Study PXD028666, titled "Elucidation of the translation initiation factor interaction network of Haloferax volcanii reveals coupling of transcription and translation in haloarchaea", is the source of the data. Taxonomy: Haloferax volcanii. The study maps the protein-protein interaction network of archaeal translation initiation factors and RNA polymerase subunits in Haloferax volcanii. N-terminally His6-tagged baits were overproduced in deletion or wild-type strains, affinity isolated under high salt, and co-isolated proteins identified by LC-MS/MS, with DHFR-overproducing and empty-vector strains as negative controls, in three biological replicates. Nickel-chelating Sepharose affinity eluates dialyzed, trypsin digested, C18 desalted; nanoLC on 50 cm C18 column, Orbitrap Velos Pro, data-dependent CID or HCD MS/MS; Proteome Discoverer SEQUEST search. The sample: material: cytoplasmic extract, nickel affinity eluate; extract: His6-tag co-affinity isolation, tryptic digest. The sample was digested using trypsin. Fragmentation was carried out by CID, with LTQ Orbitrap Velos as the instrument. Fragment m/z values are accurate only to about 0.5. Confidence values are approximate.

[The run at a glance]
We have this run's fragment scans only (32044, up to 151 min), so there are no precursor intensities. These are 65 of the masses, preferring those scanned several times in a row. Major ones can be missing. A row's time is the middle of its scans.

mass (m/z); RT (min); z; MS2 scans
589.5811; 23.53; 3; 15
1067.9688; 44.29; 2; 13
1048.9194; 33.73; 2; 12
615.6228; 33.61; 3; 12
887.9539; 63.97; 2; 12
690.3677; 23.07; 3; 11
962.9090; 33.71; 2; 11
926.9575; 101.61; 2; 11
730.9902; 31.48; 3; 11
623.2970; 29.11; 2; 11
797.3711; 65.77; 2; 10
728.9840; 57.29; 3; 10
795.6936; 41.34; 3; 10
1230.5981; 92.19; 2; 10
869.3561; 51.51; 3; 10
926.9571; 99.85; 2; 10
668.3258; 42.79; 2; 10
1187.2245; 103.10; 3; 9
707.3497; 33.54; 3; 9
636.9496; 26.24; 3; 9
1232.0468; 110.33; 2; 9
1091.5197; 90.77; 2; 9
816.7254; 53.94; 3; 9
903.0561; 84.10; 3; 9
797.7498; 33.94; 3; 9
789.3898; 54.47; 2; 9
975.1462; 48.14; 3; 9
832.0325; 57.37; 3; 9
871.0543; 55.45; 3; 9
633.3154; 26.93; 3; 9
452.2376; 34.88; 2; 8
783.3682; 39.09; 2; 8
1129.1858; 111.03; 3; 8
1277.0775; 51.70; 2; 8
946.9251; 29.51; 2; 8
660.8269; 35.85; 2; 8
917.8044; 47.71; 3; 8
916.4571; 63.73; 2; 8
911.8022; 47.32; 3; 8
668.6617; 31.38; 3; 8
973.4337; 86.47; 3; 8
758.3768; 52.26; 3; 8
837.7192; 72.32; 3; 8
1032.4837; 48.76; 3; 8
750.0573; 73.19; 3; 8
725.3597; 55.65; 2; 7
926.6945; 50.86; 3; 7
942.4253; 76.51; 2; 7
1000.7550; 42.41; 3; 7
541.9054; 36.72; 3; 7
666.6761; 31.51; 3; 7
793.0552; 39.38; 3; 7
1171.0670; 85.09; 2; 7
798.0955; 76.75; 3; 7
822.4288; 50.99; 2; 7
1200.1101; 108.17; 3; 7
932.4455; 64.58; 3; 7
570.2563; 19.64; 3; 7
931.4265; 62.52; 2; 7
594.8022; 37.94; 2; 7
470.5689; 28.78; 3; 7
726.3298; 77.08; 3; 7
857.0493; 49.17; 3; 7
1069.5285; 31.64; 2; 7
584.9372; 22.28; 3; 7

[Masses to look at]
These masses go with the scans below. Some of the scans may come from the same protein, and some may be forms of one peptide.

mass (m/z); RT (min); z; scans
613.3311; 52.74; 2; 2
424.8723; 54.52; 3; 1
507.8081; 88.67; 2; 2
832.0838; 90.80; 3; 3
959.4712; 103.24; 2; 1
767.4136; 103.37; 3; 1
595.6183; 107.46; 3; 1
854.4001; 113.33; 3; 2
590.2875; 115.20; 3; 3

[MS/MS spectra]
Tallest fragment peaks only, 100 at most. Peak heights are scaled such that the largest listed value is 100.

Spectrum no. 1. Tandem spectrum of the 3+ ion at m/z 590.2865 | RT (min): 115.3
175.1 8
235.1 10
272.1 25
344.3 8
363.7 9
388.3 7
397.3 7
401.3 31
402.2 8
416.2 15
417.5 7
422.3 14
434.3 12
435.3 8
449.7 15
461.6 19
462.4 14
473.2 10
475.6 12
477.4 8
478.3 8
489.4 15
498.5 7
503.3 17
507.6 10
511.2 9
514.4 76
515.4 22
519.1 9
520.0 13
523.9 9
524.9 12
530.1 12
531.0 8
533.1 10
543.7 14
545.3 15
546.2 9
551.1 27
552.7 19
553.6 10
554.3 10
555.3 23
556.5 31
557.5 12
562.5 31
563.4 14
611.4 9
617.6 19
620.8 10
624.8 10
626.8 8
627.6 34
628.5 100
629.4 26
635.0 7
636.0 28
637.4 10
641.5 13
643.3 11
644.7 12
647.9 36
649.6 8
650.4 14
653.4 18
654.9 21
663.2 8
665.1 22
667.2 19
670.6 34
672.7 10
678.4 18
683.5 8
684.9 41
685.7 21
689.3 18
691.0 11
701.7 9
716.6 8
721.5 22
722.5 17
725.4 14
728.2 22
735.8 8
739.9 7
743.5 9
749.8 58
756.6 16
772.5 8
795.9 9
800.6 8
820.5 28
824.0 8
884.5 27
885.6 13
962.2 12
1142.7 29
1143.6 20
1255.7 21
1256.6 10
Call: MLEEFAYEEIIEPR
Estimated confidence: 0.99
Could also be: nothing close
Source protein: IucA/IucC family siderophore biosynthesis protein (JK351_02940, A0A8T5BX20)
Interpreted peaks:
175.1 y(1)
401.3 y(3)
402.2 y(3) isotope
498.5 b(8)-H2O^2
503.3 b(4)
507.6 b(8)^2
514.4 y(4)
515.4 y(4) isotope
524.9 y(8)^2
627.6 y(5)
628.5 b(10)^2
650.4 b(5)
684.9 b(11)^2
721.5 b(6)
749.8 b(12)^2
756.6 y(6)
884.5 b(7)
1255.7 b(10)
1256.6 b(10) isotope

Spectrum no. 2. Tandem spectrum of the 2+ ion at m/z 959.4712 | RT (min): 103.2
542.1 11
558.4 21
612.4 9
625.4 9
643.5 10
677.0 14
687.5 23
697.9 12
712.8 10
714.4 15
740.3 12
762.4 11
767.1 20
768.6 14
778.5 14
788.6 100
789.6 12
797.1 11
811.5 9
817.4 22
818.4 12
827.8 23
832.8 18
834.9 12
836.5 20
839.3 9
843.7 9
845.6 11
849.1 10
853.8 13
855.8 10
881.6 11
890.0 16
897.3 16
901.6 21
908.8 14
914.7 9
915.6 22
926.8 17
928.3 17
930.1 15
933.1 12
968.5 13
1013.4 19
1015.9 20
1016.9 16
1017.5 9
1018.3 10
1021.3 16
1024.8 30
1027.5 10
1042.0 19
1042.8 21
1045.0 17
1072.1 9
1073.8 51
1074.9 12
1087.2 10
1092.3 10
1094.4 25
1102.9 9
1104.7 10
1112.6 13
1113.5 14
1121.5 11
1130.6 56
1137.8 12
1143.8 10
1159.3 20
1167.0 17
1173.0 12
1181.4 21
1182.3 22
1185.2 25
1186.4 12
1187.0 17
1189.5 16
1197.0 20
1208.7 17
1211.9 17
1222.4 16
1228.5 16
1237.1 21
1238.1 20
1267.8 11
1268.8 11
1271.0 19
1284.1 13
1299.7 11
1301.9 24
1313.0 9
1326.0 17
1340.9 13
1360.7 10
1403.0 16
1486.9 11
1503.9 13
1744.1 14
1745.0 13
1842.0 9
Call: DLGETTDLDGLTEGNLVR
Estimated confidence: 0.99
Could also be: nothing close
Source protein: IucA/IucC family siderophore biosynthesis protein (JK351_02940, A0A8T5BX20)
Interpreted peaks:
558.4 y(5)
687.5 y(6)
714.4 b(7)-H2O
788.6 y(7)
789.6 y(7) isotope
845.6 b(8)
901.6 y(8)
1017.5 b(10)
1073.8 y(10)
1074.9 y(10) isotope
1112.6 b(11)-H2O
1130.6 b(11)
1301.9 y(12)
1360.7 b(13)
1403.0 y(13)
1503.9 y(14)
1744.1 b(17)
1745.0 b(17) isotope

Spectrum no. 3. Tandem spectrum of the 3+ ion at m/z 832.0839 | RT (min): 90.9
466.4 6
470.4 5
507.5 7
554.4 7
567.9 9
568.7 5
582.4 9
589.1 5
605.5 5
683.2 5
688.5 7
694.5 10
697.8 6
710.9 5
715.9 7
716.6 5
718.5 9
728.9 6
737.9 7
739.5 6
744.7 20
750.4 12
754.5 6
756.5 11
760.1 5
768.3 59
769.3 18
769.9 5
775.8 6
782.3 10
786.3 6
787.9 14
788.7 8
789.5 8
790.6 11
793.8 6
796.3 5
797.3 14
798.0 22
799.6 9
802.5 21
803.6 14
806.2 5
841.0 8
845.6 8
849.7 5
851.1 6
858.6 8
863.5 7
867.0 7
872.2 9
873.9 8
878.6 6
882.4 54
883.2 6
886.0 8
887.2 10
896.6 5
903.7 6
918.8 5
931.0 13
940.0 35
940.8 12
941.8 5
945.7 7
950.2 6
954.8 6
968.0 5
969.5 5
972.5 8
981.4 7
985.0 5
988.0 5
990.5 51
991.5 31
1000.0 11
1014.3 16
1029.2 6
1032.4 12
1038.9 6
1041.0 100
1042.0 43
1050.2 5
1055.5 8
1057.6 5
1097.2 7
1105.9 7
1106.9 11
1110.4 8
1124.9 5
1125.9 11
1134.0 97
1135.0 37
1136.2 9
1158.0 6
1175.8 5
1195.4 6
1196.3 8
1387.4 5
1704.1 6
Call: DLGETTDLDGLTEGNLVREYKR
Estimated confidence: 0.90
Could also be: nothing close
Source protein: IucA/IucC family siderophore biosynthesis protein (JK351_02940, A0A8T5BX20)
Interpreted peaks:
466.4 y(3)
567.9 y(9)^2
739.5 y(12)^2
768.3 y(13)^2
845.6 b(8)
882.4 y(15)^2
1041.0 y(18)^2
1134.0 y(20)^2

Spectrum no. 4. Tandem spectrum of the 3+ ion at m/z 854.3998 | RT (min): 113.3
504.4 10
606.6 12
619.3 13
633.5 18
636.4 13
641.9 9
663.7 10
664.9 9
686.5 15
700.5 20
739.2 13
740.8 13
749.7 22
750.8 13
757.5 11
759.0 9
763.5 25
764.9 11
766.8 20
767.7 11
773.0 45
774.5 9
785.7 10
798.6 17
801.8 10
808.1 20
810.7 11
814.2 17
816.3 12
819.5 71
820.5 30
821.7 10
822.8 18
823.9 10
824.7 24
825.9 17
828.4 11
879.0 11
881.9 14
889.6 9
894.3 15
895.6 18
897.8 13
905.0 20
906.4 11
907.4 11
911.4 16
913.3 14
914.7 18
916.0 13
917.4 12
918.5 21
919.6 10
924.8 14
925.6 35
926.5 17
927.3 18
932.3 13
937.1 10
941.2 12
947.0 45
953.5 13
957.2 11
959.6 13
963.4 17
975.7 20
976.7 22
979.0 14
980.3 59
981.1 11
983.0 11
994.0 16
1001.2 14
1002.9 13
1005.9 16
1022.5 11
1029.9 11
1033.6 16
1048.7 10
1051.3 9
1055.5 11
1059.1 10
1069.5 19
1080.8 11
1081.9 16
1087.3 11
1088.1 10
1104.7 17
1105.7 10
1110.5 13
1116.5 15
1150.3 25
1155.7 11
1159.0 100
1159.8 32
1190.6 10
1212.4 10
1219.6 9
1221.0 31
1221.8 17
Call: MNPNDTTLRDALDADVWETVER
Estimated confidence: 0.90
Could also be: nothing close
Source protein: IucA/IucC family siderophore biosynthesis protein (JK351_02940, A0A8T5BX20)
Interpreted peaks:
504.4 y(4)
633.5 y(5)
773.0 y(20)^3
774.5 b(7)
819.5 y(6)
820.5 y(6) isotope
918.5 y(7)
919.6 y(7) isotope
1033.6 y(8)
1104.7 y(9)
1105.7 y(9) isotope
1159.0 y(20)^2
1219.6 y(10)

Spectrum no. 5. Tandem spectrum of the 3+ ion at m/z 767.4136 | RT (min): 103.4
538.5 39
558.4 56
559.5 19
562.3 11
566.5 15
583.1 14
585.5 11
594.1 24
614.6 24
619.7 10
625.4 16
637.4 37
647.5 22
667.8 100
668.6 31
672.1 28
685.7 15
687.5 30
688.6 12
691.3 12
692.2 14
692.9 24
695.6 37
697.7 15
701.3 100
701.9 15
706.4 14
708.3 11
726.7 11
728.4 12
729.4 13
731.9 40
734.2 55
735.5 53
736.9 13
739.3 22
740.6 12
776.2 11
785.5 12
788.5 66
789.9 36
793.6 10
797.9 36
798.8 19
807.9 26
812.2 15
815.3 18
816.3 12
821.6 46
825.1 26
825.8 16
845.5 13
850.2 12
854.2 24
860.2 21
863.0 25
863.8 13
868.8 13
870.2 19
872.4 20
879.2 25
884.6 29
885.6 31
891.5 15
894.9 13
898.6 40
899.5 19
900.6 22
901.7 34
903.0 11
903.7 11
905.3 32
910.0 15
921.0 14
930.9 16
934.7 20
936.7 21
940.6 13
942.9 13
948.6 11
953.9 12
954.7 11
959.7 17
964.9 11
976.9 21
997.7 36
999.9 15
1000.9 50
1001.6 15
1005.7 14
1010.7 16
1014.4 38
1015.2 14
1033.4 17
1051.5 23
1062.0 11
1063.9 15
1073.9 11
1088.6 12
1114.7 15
Against scan 2, this peptide measures about 382.29 Da heavier. Recurring here: scan 2's y(6), y(7) and y(8).
Call: LLRDLGETTDLDGLTEGNLVR
Estimated confidence: 0.90
Could also be: nothing close
Source protein: IucA/IucC family siderophore biosynthesis protein (JK351_02940, A0A8T5BX20)
Interpreted peaks:
594.1 y(11)^2
614.6 b(11)^2
672.1 b(12)^2
687.5 y(6)
688.6 y(6) isotope
788.5 y(7)
845.5 y(16)^2
898.6 b(8)
899.5 b(8) isotope
900.6 b(17)^2
901.7 y(8)
940.6 y(9)-H2O
959.7 y(18)^2
1014.4 b(19)^2
1063.9 b(20)^2
1114.7 b(10)

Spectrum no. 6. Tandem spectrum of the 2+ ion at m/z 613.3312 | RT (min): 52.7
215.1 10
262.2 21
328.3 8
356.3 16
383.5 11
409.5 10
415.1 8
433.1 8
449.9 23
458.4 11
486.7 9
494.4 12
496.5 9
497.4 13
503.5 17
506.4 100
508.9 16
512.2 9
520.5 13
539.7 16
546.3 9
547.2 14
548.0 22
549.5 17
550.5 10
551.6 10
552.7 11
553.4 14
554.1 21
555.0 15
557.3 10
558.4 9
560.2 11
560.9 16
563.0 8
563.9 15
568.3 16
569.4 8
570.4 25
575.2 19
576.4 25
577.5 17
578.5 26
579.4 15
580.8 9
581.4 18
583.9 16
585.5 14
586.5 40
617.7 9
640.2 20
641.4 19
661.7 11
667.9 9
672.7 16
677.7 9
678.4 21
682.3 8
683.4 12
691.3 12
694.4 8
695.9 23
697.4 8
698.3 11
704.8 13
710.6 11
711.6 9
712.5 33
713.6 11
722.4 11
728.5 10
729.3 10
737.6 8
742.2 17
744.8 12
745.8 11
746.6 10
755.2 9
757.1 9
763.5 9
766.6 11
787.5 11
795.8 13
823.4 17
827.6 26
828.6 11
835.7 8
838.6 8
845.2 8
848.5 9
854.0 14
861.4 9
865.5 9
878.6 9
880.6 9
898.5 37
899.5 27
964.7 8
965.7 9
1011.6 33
Call: TLLADAHIESR
Estimated confidence: 0.99
Could also be: nothing close
Source protein: IucA/IucC family siderophore biosynthesis protein (JK351_02940, A0A8T5BX20)
Interpreted peaks:
262.2 y(2)
328.3 b(3)
506.4 y(9)^2
641.4 y(5)
712.5 y(6)
713.6 y(6) isotope
827.6 y(7)
828.6 y(7) isotope
898.5 y(8)
899.5 y(8) isotope
1011.6 y(9)

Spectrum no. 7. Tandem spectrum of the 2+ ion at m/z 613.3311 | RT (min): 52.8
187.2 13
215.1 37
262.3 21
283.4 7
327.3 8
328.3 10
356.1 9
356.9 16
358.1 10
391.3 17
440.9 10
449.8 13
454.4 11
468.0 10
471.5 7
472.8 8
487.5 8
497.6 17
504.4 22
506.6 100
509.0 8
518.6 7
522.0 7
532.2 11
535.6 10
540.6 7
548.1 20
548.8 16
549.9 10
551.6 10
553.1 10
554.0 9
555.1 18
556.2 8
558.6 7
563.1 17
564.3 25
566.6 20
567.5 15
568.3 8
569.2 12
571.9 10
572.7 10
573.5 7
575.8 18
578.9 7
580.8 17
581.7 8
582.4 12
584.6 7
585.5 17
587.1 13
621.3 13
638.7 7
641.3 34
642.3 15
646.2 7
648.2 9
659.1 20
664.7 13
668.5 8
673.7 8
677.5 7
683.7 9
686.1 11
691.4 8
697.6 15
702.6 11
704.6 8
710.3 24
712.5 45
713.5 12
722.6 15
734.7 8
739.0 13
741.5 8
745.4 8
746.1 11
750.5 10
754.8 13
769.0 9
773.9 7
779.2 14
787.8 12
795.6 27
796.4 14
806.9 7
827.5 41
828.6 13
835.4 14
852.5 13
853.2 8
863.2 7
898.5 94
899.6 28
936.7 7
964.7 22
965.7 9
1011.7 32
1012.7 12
Same precursor as scan 6 and at about the same time. Recurring here: scan 6's b(3), y(2), y(5), y(6), y(7), y(8), y(9) and y(9)^2.
Call: TLLADAHIESR
Estimated confidence: 0.99
Could also be: nothing close
Source protein: IucA/IucC family siderophore biosynthesis protein (JK351_02940, A0A8T5BX20)
Interpreted peaks:
187.2 a(2)
215.1 b(2)
262.3 y(2)
328.3 b(3)
356.9 y(6)^2
391.3 y(3)
449.8 y(8)^2
504.4 y(4)
506.6 y(9)^2
563.1 y(10)^2
585.5 b(6)
641.3 y(5)
642.3 y(5) isotope
712.5 y(6)
713.5 y(6) isotope
722.6 b(7)
827.5 y(7)
828.6 y(7) isotope
898.5 y(8)
899.6 y(8) isotope
936.7 a(9)
964.7 b(9)
965.7 b(9) isotope
1011.7 y(9)
1012.7 y(9) isotope

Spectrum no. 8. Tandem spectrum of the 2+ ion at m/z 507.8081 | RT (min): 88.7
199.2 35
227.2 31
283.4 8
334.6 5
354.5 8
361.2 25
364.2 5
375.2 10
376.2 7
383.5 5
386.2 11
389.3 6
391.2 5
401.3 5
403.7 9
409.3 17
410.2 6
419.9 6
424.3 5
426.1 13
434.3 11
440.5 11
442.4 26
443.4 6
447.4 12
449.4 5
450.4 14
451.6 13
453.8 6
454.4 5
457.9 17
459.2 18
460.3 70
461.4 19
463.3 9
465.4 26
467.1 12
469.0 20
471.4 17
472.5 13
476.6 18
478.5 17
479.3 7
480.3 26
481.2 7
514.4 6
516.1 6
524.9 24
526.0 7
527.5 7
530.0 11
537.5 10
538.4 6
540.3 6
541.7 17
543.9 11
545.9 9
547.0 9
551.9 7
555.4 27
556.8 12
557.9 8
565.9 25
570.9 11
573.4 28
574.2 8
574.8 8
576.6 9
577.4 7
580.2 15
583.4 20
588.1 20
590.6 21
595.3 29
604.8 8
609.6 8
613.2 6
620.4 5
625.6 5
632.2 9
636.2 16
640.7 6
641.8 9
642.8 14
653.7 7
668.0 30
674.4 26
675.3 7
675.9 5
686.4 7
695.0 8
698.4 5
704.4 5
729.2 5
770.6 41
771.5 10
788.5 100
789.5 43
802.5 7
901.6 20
Call: ILNTLVWR
Estimated confidence: 0.99
Could also be: nothing close
Source protein: IucA/IucC family siderophore biosynthesis protein (JK351_02940, A0A8T5BX20)
Interpreted peaks:
199.2 a(2)
227.2 b(2)
361.2 y(2)
424.3 b(4)-H2O
442.4 b(4) or y(3)-H2O
460.3 y(3)
461.4 y(3) isotope
537.5 b(5)-H2O
555.4 b(5)
573.4 y(4)
674.4 y(5)
675.3 y(5) isotope
788.5 y(6)
789.5 y(6) isotope
901.6 y(7)

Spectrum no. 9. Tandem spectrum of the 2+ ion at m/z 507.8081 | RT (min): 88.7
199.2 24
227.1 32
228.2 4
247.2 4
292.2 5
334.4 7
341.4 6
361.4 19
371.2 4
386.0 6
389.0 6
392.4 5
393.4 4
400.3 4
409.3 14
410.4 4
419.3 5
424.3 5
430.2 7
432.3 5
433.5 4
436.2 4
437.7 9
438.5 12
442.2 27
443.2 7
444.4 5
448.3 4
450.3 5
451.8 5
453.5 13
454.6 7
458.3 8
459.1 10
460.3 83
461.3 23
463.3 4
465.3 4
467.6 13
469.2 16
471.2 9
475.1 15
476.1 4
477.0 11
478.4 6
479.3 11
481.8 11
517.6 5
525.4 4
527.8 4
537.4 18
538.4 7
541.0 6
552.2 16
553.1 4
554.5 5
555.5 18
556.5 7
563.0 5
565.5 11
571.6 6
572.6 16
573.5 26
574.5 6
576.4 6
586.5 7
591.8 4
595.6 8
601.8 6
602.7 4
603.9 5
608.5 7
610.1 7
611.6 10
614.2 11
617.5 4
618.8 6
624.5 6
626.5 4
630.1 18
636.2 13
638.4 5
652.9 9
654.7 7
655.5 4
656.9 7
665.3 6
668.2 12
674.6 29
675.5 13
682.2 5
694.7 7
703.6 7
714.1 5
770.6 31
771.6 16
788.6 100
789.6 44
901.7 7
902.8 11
Same precursor as scan 8 and at about the same time. The peaks in common include scan 8's b(2), b(5), y(2), y(3), y(4), y(5) and y(6).
Call: ILNTLVWR
Estimated confidence: 0.99
Could also be: nothing close
Source protein: IucA/IucC family siderophore biosynthesis protein (JK351_02940, A0A8T5BX20)
Interpreted peaks:
199.2 a(2)
227.1 b(2)
341.4 b(3)
361.4 y(2)
424.3 b(4)-H2O
442.2 b(4) or y(3)-H2O
460.3 y(3)
461.3 y(3) isotope
537.4 b(5)-H2O
555.5 b(5)
573.5 y(4)
574.5 y(4) isotope
674.6 y(5)
675.5 y(5) isotope
788.6 y(6)
789.6 y(6) isotope

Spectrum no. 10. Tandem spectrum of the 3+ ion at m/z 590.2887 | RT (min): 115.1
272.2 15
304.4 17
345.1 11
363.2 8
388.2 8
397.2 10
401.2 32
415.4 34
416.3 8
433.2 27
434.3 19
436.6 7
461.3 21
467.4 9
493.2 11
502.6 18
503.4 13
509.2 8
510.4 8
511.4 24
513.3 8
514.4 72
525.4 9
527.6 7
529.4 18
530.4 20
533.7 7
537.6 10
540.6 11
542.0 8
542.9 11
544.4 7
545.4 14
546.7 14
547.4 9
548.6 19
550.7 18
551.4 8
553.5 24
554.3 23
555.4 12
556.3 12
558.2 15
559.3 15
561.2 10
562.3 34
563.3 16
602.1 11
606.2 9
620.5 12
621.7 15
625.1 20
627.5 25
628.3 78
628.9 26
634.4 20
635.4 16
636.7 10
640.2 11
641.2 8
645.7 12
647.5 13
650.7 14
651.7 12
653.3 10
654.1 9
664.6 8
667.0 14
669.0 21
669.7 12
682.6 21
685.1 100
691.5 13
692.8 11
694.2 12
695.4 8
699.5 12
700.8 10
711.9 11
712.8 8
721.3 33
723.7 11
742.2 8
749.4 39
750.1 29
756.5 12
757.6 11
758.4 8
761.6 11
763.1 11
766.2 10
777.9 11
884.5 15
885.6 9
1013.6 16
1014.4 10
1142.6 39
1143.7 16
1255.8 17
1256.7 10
Same precursor as scan 1 and at about the same time. Recurring here: scan 1's b(7), b(10)^2, b(11)^2, b(12)^2, y(3), y(4), y(5) and y(6).
Call: MLEEFAYEEIIEPR
Estimated confidence: 0.99
Could also be: nothing close
Source protein: IucA/IucC family siderophore biosynthesis protein (JK351_02940, A0A8T5BX20)
Interpreted peaks:
272.2 y(2)
401.2 y(3)
514.4 y(4)
551.4 y(9)-H2O^2
627.5 y(5)
628.3 b(10)^2
685.1 b(11)^2
721.3 b(6)
749.4 b(12)^2
756.5 y(6)
763.1 y(12)^2
884.5 b(7)
1013.6 b(8)
1014.4 b(8) isotope
1142.6 b(9)
1143.7 b(9) isotope

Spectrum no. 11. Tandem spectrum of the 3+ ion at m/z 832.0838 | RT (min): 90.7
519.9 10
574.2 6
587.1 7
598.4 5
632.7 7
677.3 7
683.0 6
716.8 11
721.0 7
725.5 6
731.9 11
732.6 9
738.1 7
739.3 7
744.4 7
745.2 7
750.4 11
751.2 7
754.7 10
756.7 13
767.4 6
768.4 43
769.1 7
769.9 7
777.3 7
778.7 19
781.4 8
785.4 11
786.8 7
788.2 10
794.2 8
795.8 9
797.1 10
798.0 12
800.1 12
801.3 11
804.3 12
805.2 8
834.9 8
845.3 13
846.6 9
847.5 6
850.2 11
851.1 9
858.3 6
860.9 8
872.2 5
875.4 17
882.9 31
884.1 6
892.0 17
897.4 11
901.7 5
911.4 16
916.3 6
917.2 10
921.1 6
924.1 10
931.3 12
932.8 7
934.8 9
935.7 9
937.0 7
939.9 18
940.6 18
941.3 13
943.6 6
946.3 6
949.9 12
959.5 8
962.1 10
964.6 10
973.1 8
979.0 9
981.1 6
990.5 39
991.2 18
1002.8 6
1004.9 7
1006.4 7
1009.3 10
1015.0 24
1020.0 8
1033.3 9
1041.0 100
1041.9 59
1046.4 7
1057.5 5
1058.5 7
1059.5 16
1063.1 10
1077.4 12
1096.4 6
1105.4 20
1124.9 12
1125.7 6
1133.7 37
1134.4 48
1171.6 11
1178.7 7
Same precursor as scan 3 and at about the same time. The peaks in common include that scan's b(8), y(13)^2, y(18)^2 and y(20)^2.
Call: DLGETTDLDGLTEGNLVREYKR
Estimated confidence: 0.99
Could also be: nothing close
Source protein: IucA/IucC family siderophore biosynthesis protein (JK351_02940, A0A8T5BX20)
Interpreted peaks:
768.4 y(13)^2
845.3 b(8)
850.2 y(6)
990.5 y(17)^2
1015.0 b(19)^2
1041.0 y(18)^2
1059.5 y(8)-H2O
1077.4 y(8)
1133.7 y(20)^2
1134.4 y(9)

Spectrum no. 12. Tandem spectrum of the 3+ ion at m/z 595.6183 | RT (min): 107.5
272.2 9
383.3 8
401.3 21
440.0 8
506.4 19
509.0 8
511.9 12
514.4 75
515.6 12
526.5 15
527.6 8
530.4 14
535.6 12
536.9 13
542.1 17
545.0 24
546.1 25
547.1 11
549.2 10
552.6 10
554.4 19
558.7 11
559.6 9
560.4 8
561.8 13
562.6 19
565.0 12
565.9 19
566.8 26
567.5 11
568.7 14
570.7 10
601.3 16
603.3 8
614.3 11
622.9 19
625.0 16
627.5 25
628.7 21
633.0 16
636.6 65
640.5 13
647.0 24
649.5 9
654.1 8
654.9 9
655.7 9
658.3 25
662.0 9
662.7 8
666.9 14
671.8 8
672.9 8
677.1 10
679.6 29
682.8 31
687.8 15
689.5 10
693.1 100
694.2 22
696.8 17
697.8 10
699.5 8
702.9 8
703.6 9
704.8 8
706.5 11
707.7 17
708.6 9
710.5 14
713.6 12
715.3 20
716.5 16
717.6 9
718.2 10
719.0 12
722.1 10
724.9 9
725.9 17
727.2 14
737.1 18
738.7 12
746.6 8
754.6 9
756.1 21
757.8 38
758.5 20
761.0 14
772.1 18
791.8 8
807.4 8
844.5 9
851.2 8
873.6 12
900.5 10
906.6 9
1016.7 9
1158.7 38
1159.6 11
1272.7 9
Against scan 10, the neutral mass is about 15.99 Da heavier. Shared peaks include that scan's y(2), y(3), y(4) and y(5). Shifted by that mass, divided by the ion's charge: scan 10's b(7) to 900.5, b(9) to 1158.7, b(10)^2 to 636.6, b(11)^2 to 693.1, b(12)^2 to 757.8.
Call: M(ox)LEEFAYEEIIEPR
Estimated confidence: 0.90
Could also be: nothing close
Source protein: IucA/IucC family siderophore biosynthesis protein (JK351_02940, A0A8T5BX20)
Interpreted peaks:
272.2 y(2)
383.3 y(3)-H2O
401.3 y(3)
514.4 y(4)
627.5 y(5)
636.6 b(10)^2
693.1 b(11)^2
757.8 b(12)^2
900.5 b(7)
1158.7 b(9)
1159.6 b(9) isotope

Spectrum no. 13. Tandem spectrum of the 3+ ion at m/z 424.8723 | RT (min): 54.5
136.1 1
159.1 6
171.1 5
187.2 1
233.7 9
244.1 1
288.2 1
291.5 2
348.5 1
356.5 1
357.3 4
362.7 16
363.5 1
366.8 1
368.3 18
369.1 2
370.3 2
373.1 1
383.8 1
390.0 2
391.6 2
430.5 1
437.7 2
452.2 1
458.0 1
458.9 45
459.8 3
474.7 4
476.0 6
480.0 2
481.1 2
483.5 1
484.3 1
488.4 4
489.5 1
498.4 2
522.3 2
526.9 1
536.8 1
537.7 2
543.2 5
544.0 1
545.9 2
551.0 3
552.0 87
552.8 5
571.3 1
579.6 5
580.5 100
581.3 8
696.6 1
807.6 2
Call: LGWGYDDYKR
Estimated confidence: 0.99
Could also be: nothing close
Source protein: IucA/IucC family siderophore biosynthesis protein (JK351_02940, A0A8T5BX20)
Interpreted peaks:
159.1 imm W
171.1 b(2)
233.7 y(3)^2
357.3 b(3)
368.3 y(8)^3
458.9 y(7)^2
552.0 y(8)^2
580.5 y(9)^2

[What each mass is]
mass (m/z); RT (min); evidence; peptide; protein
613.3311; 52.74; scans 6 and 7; TLLADAHIESR; IucA/IucC family siderophore biosynthesis protein (A0A8T5BX20)
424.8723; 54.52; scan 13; LGWGYDDYKR; IucA/IucC family siderophore biosynthesis protein (A0A8T5BX20)
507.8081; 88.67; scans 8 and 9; ILNTLVWR; IucA/IucC family siderophore biosynthesis protein (A0A8T5BX20)
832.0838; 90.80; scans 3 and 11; DLGETTDLDGLTEGNLVREYKR; IucA/IucC family siderophore biosynthesis protein (A0A8T5BX20)
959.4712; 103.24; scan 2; DLGETTDLDGLTEGNLVR; IucA/IucC family siderophore biosynthesis protein (A0A8T5BX20)
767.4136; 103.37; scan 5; LLRDLGETTDLDGLTEGNLVR; IucA/IucC family siderophore biosynthesis protein (A0A8T5BX20)
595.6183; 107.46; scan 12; M(ox)LEEFAYEEIIEPR; IucA/IucC family siderophore biosynthesis protein (A0A8T5BX20)
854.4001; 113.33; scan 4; MNPNDTTLRDALDADVWETVER; IucA/IucC family siderophore biosynthesis protein (A0A8T5BX20)
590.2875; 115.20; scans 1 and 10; MLEEFAYEEIIEPR; IucA/IucC family siderophore biosynthesis protein (A0A8T5BX20)

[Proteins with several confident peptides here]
- Scans 1, 2, 3, 4, 5, 6, 7, 8, 9, 10, 11, 12 and 13: 8 peptides of IucA/IucC family siderophore biosynthesis protein (JK351_02940, A0A8T5BX20). These scans cover residues 1-22, 28-41, 97-132, 166-175 and 298-305 of its 612 residues.